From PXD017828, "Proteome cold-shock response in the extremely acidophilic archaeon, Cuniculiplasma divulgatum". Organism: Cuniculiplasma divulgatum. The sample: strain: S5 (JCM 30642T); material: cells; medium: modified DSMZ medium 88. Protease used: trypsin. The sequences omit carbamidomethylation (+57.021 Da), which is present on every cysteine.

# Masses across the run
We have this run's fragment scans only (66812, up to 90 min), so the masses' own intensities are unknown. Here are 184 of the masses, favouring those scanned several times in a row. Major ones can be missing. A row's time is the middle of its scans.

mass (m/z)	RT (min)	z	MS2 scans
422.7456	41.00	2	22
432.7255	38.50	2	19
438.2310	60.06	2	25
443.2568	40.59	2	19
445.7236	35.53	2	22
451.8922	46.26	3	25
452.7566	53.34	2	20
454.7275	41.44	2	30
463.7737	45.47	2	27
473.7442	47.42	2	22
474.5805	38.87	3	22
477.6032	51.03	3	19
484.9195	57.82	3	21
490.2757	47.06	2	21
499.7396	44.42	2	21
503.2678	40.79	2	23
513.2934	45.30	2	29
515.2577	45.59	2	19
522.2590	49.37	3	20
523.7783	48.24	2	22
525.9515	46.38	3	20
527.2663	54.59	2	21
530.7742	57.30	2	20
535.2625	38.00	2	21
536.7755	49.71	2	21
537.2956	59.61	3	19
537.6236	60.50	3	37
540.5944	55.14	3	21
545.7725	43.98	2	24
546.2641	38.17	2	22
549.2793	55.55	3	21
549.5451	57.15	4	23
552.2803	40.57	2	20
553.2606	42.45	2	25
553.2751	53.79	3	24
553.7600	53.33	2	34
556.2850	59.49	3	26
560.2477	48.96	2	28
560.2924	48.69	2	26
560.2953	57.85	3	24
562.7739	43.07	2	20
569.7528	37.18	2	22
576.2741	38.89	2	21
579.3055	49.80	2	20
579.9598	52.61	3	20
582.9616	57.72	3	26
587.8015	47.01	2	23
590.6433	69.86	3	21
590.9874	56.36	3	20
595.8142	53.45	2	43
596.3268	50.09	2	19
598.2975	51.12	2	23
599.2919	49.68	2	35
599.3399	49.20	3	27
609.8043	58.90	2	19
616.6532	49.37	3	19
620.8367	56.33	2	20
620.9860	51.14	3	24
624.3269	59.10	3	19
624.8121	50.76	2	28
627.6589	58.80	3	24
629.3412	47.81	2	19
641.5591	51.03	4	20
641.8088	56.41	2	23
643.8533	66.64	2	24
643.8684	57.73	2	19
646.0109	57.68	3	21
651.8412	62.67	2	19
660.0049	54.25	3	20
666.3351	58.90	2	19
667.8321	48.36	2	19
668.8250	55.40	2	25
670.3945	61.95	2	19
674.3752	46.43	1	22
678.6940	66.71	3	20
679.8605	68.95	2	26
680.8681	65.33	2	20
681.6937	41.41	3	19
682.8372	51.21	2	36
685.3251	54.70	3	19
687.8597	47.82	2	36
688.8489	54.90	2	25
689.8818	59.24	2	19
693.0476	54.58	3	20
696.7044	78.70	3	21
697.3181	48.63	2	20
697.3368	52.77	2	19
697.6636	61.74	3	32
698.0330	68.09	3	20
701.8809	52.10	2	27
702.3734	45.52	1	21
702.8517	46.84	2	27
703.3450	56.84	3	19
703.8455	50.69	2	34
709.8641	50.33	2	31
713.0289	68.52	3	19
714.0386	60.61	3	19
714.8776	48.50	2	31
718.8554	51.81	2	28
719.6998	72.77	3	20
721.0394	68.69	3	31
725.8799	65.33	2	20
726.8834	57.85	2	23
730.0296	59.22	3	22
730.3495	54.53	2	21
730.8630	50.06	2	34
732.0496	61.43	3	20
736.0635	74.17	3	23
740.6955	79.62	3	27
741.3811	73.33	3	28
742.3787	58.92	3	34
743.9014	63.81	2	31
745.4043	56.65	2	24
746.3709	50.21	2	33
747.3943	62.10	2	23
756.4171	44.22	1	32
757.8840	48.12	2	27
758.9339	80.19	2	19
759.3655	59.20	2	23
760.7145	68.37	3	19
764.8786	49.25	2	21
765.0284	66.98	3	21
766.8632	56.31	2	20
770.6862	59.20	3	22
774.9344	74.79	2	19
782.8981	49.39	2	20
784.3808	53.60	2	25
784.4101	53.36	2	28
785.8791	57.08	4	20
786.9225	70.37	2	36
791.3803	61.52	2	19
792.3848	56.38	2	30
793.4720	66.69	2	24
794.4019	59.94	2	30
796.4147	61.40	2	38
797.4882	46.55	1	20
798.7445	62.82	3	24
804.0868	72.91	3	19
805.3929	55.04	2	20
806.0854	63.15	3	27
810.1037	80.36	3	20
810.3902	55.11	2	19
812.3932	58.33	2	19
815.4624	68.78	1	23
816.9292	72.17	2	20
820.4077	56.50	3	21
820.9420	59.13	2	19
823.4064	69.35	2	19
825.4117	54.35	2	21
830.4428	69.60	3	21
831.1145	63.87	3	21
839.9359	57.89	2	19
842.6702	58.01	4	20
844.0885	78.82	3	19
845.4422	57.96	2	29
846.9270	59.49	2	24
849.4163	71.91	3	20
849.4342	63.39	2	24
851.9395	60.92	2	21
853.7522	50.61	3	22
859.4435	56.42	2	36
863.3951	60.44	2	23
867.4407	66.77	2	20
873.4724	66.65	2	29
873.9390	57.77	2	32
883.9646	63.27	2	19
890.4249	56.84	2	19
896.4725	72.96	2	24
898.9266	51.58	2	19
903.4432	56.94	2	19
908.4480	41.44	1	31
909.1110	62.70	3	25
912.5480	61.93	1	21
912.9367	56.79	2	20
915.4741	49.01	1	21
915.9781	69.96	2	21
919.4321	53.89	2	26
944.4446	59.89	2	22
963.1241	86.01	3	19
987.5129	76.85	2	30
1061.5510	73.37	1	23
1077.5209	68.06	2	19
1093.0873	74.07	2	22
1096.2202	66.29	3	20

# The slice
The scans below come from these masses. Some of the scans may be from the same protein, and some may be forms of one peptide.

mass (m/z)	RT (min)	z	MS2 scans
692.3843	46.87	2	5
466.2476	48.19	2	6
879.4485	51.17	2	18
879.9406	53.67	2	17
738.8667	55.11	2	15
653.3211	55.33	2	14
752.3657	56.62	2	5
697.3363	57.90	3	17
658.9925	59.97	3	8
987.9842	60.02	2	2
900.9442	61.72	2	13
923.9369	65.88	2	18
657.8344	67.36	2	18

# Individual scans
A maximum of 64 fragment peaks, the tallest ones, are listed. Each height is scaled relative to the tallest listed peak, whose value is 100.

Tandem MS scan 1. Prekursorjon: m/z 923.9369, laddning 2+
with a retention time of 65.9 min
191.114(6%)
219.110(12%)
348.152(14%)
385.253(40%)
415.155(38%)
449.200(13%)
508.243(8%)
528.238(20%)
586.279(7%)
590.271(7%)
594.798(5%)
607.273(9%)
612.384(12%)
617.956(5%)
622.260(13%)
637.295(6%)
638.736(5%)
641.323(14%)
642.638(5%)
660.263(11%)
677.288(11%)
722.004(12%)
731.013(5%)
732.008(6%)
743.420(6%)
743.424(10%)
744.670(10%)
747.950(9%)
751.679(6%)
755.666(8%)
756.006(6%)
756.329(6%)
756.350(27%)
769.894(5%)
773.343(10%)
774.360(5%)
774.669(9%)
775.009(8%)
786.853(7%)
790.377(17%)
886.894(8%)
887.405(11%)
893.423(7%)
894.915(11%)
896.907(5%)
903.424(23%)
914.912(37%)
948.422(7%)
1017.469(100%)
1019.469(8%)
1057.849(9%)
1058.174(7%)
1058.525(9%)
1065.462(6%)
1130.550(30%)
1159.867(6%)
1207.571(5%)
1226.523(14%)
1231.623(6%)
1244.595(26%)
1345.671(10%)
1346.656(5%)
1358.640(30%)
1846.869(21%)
Peak labels: {"385.253": "y3", "612.384": "y5", "743.424": "y6", "1231.623": "y10", "1345.671": "y11", "1846.869": "prec"}
Top hit: AEDSVNDEMLMNIPLR (strong, 90%)
From: Large ribosomal subunit protein eL31 (rpl31e, A0A1N5WUC9)

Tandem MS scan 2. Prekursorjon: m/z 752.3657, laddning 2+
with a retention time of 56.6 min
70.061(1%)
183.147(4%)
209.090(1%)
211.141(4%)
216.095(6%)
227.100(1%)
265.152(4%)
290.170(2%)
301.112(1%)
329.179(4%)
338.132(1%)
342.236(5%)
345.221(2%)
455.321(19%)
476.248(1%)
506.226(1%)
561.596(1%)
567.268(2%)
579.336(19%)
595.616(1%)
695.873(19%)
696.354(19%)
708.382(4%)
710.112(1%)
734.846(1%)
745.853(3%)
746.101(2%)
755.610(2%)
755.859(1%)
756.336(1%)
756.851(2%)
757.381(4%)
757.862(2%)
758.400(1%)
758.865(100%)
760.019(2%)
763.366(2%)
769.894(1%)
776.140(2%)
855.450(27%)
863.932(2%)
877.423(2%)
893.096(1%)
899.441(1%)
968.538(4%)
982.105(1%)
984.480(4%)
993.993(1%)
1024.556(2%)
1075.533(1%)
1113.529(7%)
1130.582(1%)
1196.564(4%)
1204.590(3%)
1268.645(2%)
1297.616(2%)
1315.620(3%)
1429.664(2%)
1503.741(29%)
Peak labels: {"1075.533": "y9", "1204.590": "y10", "757.381": "b6", "1503.741": "prec"}
Top hit: WLETNINEIESR (strong, 90%)
From: TPR repeats containing protein (CPM_0631, A0A1N5TQY6)

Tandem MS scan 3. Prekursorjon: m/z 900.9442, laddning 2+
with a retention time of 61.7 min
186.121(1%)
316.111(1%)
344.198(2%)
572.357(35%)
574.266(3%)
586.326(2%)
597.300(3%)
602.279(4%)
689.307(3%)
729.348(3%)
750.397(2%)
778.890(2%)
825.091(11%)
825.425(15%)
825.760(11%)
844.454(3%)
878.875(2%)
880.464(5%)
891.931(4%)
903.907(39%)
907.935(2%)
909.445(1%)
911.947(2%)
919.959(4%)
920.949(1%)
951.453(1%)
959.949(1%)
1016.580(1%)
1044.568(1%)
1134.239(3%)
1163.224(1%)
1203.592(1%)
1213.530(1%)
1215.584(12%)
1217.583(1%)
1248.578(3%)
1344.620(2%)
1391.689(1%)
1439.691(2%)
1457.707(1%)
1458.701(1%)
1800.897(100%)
Peak labels: {"1215.584": "y10", "1344.620": "y11", "1457.707": "y12", "729.348": "y12²⁺", "778.890": "y13²⁺", "344.198": "b3", "586.326": "b5", "1439.691": "y12-H2O", "909.445": "b8-H2O", "891.931": "prec-H2O²⁺", "1800.897": "prec", "1458.701": "y12+i"}
Top hit: MIVLEPDENEILEEK (strong, 90%)
From: RHH-fold DNA-binding ptotein (CPM_1285, A0A1R4A7Z1)

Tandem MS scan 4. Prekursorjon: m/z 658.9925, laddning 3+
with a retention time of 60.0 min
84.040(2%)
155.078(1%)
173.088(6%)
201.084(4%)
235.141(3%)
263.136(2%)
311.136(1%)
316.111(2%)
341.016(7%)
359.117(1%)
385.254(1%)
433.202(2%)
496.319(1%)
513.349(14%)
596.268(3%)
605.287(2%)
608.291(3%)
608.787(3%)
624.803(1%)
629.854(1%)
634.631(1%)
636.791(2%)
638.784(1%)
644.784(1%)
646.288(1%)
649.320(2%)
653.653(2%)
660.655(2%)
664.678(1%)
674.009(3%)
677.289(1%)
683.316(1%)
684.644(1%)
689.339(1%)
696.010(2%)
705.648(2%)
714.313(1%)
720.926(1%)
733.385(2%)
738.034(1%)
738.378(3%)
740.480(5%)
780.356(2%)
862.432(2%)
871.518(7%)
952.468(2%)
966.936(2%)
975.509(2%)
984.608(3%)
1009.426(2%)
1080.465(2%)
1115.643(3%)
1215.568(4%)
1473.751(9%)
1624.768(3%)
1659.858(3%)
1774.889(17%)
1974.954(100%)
Compared with scan 1, the neutral mass is about 128.10 Da heavier. Moved by the same mass: scan 1's y3 to 513.349 (y4 here), y5 to 740.480 (y6 here), y6 to 871.518 (y7 here), y11 to 1473.751 (y12 here).
Peak labels: {"513.349": "y4", "740.480": "y6", "871.518": "y7", "984.608": "y8", "1115.643": "y9", "1473.751": "y12", "1659.858": "y14", "1774.889": "y15", "952.468": "y16²⁺", "201.084": "b2", "316.111": "b3", "496.319": "y4-NH3", "1974.954": "prec", "359.117": "NDE internal"}
Top hit: AEDSVNDEMLMNIPLRK (very strong, 99%)
From: Large ribosomal subunit protein eL31 (rpl31e, A0A1N5WUC9)

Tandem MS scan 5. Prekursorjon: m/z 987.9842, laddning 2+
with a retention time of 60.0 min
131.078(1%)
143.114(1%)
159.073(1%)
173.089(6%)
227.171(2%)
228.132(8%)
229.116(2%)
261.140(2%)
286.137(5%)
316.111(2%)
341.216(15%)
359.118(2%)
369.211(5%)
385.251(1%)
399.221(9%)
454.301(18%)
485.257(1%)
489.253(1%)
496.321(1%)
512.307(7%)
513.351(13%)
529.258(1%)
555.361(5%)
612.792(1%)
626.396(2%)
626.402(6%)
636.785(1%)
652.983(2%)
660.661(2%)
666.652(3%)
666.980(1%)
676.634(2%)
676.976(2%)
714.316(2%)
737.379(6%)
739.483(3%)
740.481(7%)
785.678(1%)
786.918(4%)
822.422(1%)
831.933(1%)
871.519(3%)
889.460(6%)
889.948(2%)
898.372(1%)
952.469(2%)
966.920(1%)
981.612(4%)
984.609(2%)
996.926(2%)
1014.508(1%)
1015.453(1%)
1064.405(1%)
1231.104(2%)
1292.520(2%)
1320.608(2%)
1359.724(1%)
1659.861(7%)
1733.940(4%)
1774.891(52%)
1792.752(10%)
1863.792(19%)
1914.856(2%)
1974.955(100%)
The same neutral mass as scan 4, at another charge and at about the same time. Recurring here: that scan's b3, y4, y6, y7, y8, y14, y15 and y16²⁺.
Peak labels: {"513.351": "y4", "740.481": "y6", "871.519": "y7", "984.609": "y8", "1359.724": "y11", "737.379": "y12²⁺", "786.918": "y13²⁺", "1659.861": "y14", "1774.891": "y15", "952.469": "y16²⁺", "316.111": "b3", "496.321": "y4-NH3", "173.089": "a2"}
Top hit: AEDSVNDEMLMNIPLRK (very strong, 99%)
From: Large ribosomal subunit protein eL31 (rpl31e, A0A1N5WUC9)

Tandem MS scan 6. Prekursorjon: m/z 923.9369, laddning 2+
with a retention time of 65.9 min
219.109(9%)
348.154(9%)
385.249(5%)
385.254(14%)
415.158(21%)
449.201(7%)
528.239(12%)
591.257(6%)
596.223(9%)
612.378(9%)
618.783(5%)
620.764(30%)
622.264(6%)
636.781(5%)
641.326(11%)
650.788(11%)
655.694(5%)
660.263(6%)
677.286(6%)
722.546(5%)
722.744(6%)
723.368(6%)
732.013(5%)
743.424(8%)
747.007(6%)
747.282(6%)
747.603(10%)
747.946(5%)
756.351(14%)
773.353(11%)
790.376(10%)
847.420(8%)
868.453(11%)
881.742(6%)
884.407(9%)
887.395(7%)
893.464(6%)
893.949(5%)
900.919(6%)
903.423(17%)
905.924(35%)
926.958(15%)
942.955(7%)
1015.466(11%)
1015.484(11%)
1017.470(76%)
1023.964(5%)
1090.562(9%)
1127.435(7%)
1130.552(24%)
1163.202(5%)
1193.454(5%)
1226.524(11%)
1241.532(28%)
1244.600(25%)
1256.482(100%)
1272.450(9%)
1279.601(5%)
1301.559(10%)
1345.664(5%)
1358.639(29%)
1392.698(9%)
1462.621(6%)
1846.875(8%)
The same precursor as scan 1 and at about the same time. Shared peaks include scan 1's y3, y5, y6 and y11.
Peak labels: {"385.254": "y3", "612.378": "y5", "743.424": "y6", "1345.664": "y11", "1462.621": "b13", "1846.875": "prec"}
Top hit: AEDSVNDEMLMNIPLR (strong, 90%)
From: Large ribosomal subunit protein eL31 (rpl31e, A0A1N5WUC9)

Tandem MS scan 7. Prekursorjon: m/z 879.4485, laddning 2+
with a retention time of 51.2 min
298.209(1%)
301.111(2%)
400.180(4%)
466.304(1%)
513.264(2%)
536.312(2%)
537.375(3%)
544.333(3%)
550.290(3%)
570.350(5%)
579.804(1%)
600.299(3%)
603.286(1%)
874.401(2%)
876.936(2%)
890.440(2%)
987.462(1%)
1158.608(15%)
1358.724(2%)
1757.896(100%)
Peak labels: {"1158.608": "y12", "579.804": "y12²⁺", "1358.724": "y14", "301.111": "b3", "400.180": "b4", "513.264": "b5", "600.299": "b6", "1757.896": "prec"}
Top hit: NGEVISPPEGSGSISSLK (weak, 60%)
From: Rieske (2Fe-2S) protein (CSP5_0197, A0A1N5SEN3), if the peptide is right

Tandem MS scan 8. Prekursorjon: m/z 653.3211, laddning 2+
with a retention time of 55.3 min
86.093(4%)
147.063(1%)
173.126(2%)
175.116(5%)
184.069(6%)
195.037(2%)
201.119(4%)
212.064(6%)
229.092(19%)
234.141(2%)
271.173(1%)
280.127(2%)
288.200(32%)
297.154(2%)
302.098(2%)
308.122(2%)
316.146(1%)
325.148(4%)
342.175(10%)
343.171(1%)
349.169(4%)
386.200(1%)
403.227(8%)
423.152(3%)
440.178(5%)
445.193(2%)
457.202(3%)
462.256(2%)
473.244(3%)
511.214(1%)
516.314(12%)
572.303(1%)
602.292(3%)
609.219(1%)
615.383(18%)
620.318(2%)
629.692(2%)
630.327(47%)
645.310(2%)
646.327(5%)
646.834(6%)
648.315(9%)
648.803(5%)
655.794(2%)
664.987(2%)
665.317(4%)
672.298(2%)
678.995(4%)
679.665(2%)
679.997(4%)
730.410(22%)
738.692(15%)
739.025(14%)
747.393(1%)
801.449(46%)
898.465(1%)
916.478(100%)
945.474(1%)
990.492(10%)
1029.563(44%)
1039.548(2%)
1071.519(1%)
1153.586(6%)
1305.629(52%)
Peak labels: {"234.141": "y2", "349.169": "y3", "462.256": "y4", "747.393": "y6", "990.492": "y8", "316.146": "b3", "445.193": "b4", "630.327": "y5-H2O", "1305.629": "prec", "86.093": "L/I immonium"}
Top hit: SDIENVWIDSK (strong, 90%)
From: Large ribosomal subunit protein eL31 (rpl31e, A0A1N5WUC9)

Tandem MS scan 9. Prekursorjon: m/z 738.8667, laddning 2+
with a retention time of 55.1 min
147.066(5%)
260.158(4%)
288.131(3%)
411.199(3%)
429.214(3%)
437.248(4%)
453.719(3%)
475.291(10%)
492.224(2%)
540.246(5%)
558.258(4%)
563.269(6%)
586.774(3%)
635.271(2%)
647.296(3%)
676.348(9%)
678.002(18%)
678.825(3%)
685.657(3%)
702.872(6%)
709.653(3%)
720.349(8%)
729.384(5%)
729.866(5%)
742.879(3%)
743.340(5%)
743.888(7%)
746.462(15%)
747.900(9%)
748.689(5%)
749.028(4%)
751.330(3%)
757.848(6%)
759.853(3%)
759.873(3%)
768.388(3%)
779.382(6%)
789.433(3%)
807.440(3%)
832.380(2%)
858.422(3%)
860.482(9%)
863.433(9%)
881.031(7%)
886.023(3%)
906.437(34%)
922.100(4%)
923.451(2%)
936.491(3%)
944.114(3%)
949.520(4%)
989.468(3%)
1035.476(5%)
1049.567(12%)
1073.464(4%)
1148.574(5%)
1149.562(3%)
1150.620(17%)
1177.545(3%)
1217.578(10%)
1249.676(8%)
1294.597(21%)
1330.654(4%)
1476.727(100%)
Peak labels: {"260.158": "y2", "858.422": "b8", "989.468": "b9", "1217.578": "b11", "1330.654": "b12", "729.866": "prec-H2O²⁺", "1476.727": "prec"}
Top hit: TKVEN(+0.98)GDIMVELQ (very weak, 25%)
From: Rieske (2Fe-2S) protein (CSP5_0197, A0A1N5SEN3), if the peptide is right

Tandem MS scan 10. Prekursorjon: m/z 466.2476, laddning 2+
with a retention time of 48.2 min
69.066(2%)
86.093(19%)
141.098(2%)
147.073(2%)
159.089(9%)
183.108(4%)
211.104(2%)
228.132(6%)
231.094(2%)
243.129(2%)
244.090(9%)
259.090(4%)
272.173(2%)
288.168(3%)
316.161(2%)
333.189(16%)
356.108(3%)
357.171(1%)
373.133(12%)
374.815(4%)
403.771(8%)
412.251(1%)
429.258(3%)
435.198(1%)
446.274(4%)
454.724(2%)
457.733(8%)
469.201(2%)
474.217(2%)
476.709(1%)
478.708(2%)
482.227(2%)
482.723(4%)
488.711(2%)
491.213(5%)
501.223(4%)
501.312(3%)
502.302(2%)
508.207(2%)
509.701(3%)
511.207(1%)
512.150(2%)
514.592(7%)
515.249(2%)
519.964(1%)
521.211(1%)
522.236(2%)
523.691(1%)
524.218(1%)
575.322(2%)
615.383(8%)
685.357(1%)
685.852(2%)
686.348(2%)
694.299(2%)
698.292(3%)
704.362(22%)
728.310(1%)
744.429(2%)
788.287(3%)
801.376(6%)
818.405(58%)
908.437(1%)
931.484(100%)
Peak labels: {"333.189": "y2", "446.274": "y3", "575.322": "y4", "288.168": "y4²⁺", "704.362": "y5", "818.405": "y6", "228.132": "b2", "357.171": "b3", "316.161": "y2-NH3", "429.258": "y3-NH3", "686.348": "y5-H2O", "801.376": "y6-NH3", "211.104": "b2-NH3", "469.201": "b4-NH3", "457.733": "prec-NH3²⁺", "931.484": "prec", "373.133": "NEE internal"}
Top hit: INEEIWK (moderate, 70%)
From: Large ribosomal subunit protein eL31 (rpl31e, A0A1N5WUC9), if the peptide is right

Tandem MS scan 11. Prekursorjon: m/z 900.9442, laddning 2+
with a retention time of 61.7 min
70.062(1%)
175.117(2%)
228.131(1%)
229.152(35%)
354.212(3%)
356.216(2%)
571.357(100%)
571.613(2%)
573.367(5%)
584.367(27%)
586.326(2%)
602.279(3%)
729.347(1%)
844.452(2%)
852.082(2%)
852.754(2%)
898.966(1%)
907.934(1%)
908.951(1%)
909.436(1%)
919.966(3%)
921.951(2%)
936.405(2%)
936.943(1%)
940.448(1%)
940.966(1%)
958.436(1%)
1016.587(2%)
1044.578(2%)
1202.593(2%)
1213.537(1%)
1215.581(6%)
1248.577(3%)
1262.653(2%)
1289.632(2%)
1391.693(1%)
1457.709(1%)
Same precursor as scan 3 and at about the same time. Shared peaks include that scan's b5, y10, y12 and y12²⁺.
Peak labels: {"1215.581": "y10", "1457.709": "y12", "729.347": "y12²⁺", "586.326": "b5", "909.436": "b8-H2O", "70.062": "P immonium"}
Top hit: MIVLEPDENEILEEK (weak, 60%)
From: RHH-fold DNA-binding ptotein (CPM_1285, A0A1R4A7Z1), if the peptide is right

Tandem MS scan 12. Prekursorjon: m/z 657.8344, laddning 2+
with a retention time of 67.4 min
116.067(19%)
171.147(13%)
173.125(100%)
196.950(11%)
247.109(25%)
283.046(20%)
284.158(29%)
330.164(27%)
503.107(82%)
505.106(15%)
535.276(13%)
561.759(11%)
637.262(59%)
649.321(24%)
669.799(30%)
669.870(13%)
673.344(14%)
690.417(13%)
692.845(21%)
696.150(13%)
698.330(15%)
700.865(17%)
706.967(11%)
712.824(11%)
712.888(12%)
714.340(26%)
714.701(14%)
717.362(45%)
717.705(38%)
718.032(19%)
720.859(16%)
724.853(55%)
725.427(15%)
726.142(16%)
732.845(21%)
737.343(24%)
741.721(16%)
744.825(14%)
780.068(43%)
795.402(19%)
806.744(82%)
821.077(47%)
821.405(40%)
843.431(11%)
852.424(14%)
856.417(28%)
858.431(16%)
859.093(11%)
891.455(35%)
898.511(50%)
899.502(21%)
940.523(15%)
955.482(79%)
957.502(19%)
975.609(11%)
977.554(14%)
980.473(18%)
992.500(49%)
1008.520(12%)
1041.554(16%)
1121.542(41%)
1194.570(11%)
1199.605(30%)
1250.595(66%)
Peak labels: {"247.109": "y2", "856.417": "b7", "955.482": "b8", "1199.605": "b10", "649.321": "prec-NH3²⁺"}
Top hit: LQNEEIEVLMP (strong, 90%)
From: Large ribosomal subunit protein eL31 (rpl31e, A0A1N5WUC9)

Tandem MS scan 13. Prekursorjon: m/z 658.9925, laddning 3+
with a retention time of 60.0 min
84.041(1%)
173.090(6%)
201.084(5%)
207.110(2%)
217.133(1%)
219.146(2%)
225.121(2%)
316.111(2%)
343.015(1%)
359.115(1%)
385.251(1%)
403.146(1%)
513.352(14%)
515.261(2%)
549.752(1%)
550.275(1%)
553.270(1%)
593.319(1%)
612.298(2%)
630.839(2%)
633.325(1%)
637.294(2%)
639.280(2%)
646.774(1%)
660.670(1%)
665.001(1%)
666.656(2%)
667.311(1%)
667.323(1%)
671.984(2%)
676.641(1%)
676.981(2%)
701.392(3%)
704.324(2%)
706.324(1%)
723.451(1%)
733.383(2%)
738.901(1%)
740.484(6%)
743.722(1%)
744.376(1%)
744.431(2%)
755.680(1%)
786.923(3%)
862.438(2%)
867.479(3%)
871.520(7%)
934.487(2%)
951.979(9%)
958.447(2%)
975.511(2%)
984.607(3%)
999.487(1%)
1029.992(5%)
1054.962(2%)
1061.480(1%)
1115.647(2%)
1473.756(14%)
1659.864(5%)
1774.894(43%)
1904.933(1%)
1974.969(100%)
The same precursor as scan 4 and at about the same time. The peaks in common include scan 4's y4, y6, y7, y8, y9, y12, y14 and y15.
Peak labels: {"513.352": "y4", "740.484": "y6", "871.520": "y7", "984.607": "y8", "1115.647": "y9", "1473.756": "y12", "786.923": "y13²⁺", "1659.864": "y14", "1774.894": "y15", "201.084": "b2", "316.111": "b3", "403.146": "b4", "723.451": "y6-NH3", "173.090": "a2", "1974.969": "prec"}
Top hit: AEDSVNDEMLMNIPLRK (very strong, 99%)
From: Large ribosomal subunit protein eL31 (rpl31e, A0A1N5WUC9)

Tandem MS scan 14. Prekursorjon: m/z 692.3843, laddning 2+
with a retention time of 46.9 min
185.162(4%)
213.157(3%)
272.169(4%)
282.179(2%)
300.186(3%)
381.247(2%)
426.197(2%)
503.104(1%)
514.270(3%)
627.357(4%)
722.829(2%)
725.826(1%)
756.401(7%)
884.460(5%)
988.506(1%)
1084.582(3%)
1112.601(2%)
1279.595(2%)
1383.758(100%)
Peak labels: no ion series assigned
Top hit: unknown

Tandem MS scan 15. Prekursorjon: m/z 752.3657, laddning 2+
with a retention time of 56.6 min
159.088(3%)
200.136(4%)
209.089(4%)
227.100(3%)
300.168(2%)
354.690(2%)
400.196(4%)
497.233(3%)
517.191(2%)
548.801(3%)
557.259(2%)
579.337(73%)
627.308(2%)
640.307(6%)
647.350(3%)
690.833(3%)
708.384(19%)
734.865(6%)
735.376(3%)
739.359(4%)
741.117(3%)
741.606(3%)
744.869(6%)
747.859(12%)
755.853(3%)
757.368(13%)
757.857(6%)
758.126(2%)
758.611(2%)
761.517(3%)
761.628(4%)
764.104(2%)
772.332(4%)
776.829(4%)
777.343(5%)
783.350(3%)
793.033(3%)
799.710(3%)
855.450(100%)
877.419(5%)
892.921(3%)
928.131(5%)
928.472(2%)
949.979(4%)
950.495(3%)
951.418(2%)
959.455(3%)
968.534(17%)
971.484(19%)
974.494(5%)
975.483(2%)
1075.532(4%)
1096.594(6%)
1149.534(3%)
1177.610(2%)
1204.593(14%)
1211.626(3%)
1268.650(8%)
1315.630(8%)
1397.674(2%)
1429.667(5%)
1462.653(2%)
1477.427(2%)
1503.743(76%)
Peak labels: {"974.494": "y8", "1075.532": "y9", "1204.593": "y10", "300.168": "b2", "1503.743": "prec"}
Top hit: WLETNINEIESR (strong, 90%)
From: TPR repeats containing protein (CPM_0631, A0A1N5TQY6)

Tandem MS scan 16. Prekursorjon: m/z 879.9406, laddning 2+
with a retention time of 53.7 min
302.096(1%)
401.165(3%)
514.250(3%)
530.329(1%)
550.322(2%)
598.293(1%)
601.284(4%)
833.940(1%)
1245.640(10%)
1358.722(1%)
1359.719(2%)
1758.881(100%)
Peak labels: {"1245.640": "y13", "1358.722": "y14", "302.096": "b3", "401.165": "b4", "514.250": "b5", "601.284": "b6", "530.329": "y5-NH3", "1758.881": "prec", "1359.719": "y14+i"}
Top hit: N(+0.98)GEVISPPEGSGSISSLK (weak, 55%)
From: Rieske (2Fe-2S) protein (CSP5_0197, A0A1N5SEN3), if the peptide is right

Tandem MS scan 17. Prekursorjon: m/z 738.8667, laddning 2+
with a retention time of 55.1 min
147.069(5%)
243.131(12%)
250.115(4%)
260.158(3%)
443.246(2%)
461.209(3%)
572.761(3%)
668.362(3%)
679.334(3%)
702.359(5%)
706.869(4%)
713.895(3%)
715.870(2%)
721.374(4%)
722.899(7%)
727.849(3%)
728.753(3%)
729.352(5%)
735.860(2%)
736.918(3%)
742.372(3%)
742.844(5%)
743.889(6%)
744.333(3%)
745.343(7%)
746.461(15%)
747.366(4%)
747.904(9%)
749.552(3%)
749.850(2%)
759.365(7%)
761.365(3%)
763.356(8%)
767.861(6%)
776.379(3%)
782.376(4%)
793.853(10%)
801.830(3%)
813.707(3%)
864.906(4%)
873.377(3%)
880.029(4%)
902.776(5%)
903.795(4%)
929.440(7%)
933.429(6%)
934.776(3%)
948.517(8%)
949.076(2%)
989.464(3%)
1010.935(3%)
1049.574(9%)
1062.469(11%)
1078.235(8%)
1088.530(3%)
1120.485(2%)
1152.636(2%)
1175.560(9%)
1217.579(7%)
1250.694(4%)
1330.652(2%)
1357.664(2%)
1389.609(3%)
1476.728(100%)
Peak labels: {"260.158": "y2", "745.343": "b7", "989.464": "b9", "1088.530": "b10", "1217.579": "b11", "1330.652": "b12", "243.131": "y2-NH3", "1357.664": "y12-H2O", "679.334": "y12-H2O²⁺", "1476.728": "prec"}
Top hit: TKVEN(+0.98)GDIMVELQ (weak, 45%)
From: Rieske (2Fe-2S) protein (CSP5_0197, A0A1N5SEN3), if the peptide is right

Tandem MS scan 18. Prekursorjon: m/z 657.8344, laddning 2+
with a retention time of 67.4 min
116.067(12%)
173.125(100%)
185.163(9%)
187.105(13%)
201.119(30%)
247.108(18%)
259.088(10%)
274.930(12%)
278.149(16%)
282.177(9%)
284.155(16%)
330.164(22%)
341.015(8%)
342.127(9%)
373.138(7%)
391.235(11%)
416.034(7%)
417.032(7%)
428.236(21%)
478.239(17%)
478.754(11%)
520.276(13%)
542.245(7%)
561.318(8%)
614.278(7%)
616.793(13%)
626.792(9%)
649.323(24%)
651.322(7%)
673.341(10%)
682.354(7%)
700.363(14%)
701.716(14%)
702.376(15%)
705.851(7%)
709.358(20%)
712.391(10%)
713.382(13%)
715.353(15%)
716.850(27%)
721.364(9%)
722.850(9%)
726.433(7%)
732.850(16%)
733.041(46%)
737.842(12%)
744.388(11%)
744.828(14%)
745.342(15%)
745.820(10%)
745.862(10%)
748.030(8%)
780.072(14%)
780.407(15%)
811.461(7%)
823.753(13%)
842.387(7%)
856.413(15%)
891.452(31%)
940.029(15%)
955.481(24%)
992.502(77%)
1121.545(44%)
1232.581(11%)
Same precursor as scan 12 and at about the same time. Shared peaks include that scan's b7, b8 and y2.
Peak labels: {"247.108": "y2", "614.278": "b5", "856.413": "b7", "955.481": "b8", "709.358": "b6-H2O", "649.323": "prec-NH3²⁺"}
Top hit: LQNEEIEVLMP (strong, 90%)
From: Large ribosomal subunit protein eL31 (rpl31e, A0A1N5WUC9)

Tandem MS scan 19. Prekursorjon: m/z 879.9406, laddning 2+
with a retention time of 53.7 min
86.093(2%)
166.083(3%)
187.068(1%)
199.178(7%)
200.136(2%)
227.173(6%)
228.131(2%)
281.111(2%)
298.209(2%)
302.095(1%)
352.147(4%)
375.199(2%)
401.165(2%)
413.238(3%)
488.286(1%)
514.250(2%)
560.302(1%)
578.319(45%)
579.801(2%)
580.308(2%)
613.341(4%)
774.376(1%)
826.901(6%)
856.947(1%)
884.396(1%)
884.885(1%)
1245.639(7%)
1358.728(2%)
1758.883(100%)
Peak labels: {"579.801": "y12²⁺", "1245.639": "y13", "1358.728": "y14", "302.095": "b3", "401.165": "b4", "514.250": "b5", "580.308": "y12²⁺+i"}
Top hit: N(+0.98)GEVISPPEGSGSISSLK (weak, 55%)
From: Rieske (2Fe-2S) protein (CSP5_0197, A0A1N5SEN3), if the peptide is right

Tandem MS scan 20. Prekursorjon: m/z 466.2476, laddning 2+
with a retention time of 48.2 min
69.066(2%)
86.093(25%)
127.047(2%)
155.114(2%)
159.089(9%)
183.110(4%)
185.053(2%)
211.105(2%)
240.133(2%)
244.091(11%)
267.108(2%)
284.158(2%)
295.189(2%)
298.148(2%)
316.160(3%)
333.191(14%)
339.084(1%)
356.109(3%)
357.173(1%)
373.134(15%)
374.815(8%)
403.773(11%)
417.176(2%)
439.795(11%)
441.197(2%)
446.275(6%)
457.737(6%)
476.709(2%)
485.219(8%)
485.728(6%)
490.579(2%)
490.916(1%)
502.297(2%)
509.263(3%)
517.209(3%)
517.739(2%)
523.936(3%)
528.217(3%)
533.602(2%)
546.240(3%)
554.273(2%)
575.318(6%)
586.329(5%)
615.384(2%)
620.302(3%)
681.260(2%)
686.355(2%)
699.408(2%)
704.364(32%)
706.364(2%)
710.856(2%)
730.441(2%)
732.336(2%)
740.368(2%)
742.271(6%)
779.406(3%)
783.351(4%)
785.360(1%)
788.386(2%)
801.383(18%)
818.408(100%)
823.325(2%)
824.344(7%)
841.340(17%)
Peak labels: {"333.191": "y2", "446.275": "y3", "575.318": "y4", "704.364": "y5", "818.408": "y6", "357.173": "b3", "316.160": "y2-NH3", "686.355": "y5-H2O", "801.383": "y6-NH3", "211.105": "b2-NH3", "457.737": "prec-NH3²⁺", "244.091": "NE internal", "373.134": "NEE internal", "159.089": "W immonium"}
Top hit: INEEIWK (moderate, 80%)
From: Large ribosomal subunit protein eL31 (rpl31e, A0A1N5WUC9), if the peptide is right

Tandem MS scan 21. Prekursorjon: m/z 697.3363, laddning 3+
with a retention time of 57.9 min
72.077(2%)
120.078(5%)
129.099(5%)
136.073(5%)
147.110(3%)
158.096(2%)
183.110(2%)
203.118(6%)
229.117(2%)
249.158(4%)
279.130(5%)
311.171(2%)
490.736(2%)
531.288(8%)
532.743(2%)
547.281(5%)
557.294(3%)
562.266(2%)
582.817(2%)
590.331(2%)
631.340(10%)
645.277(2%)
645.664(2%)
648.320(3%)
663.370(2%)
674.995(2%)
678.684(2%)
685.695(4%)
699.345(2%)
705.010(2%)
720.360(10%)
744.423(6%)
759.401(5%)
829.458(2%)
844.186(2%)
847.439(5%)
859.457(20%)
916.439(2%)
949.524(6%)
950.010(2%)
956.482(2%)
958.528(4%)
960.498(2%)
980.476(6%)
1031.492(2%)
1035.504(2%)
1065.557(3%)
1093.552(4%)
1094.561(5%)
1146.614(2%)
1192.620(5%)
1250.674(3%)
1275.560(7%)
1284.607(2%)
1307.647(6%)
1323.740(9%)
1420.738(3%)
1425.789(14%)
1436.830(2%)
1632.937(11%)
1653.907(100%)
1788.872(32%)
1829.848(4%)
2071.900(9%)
Peak labels: {"147.110": "y1", "631.340": "y5", "744.423": "y6", "960.498": "y8", "129.099": "y1-H2O"}
Top hit: NGNQPSSSNKDTDIVRDNK as its M+1 isotope (moderate, 75%); or N(+0.98)GNQPSSSNKDTDIVRDNK (very weak, 5%)
The extra dalton could be deamidation or an isotope peak.
From: RHH-fold DNA-binding ptotein (CPM_1285, A0A1R4A7Z1), if the peptide is right

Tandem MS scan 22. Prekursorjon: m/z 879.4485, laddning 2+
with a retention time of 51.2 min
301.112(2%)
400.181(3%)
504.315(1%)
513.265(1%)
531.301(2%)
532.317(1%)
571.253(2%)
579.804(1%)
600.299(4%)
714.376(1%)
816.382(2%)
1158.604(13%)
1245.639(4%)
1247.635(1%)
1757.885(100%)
Peak labels: {"1158.604": "y12", "579.804": "y12²⁺", "1245.639": "y13", "301.112": "b3", "400.181": "b4", "513.265": "b5", "600.299": "b6", "1757.885": "prec"}
Top hit: NGEVISPPEGSGSISSLK (weak, 60%)
From: Rieske (2Fe-2S) protein (CSP5_0197, A0A1N5SEN3), if the peptide is right

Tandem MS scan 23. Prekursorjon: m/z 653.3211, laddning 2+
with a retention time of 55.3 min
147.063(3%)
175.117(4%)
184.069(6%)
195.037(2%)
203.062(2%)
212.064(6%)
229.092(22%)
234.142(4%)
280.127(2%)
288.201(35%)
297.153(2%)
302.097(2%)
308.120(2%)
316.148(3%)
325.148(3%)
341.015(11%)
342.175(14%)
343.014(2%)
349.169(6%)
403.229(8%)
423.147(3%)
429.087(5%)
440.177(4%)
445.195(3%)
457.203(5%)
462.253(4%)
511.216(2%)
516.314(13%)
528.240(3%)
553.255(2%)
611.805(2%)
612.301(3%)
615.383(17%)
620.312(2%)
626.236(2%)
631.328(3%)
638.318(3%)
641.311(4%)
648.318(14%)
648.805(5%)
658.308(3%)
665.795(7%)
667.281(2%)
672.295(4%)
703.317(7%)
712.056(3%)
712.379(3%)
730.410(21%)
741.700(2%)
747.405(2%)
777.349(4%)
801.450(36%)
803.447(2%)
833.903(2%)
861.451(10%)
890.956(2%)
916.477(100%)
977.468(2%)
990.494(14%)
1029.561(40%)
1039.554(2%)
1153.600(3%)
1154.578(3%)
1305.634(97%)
Same precursor as scan 8 and at about the same time. The peaks in common include that scan's b3, b4, y2, y3, y4, y6 and y8.
Peak labels: {"234.142": "y2", "349.169": "y3", "462.253": "y4", "747.405": "y6", "861.451": "y7", "990.494": "y8", "203.062": "b2", "316.148": "b3", "445.195": "b4", "658.308": "b6", "1305.634": "prec"}
Top hit: SDIENVWIDSK (strong, 90%)
From: Large ribosomal subunit protein eL31 (rpl31e, A0A1N5WUC9)

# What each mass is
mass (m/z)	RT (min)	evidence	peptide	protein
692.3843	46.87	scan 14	unknown	-
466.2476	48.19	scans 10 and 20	INEEIWK (uncertain)	rpl31e, if the peptide is right
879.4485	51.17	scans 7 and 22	NGEVISPPEGSGSISSLK (uncertain)	Rieske (2Fe-2S) protein (A0A1N5SEN3), if the peptide is right
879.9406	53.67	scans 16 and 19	N(+0.98)GEVISPPEGSGSISSLK (uncertain)	Rieske (2Fe-2S) protein (A0A1N5SEN3), if the peptide is right
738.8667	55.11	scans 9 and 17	TKVEN(+0.98)GDIMVELQ (only a guess)	Rieske (2Fe-2S) protein (A0A1N5SEN3), if the peptide is right
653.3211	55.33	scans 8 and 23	SDIENVWIDSK	rpl31e
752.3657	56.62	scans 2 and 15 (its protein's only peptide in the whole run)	WLETNINEIESR	TPR repeats containing protein (A0A1N5TQY6) (rests on one peptide)
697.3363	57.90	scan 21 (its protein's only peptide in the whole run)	NGNQPSSSNKDTDIVRDNK as its M+1 isotope (uncertain)	RHH-fold DNA-binding ptotein (A0A1R4A7Z1), if the peptide is right (rests on one peptide)
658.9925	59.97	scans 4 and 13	AEDSVNDEMLMNIPLRK	rpl31e
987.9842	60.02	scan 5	AEDSVNDEMLMNIPLRK	rpl31e
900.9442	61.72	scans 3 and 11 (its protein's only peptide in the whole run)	MIVLEPDENEILEEK	RHH-fold DNA-binding ptotein (A0A1R4A7Z1) (rests on one peptide)
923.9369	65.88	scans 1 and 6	AEDSVNDEMLMNIPLR	rpl31e
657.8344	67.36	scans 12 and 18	LQNEEIEVLMP	rpl31e

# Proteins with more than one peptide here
- Scans 1, 4, 5, 6, 8, 12, 13, 18 and 23: 4 peptides of Large ribosomal subunit protein eL31 (rpl31e, A0A1N5WUC9). These scans cover residues 2-18, 45-55 and 79-89 of its 89 residues. Scans 10 and 20 may belong here too.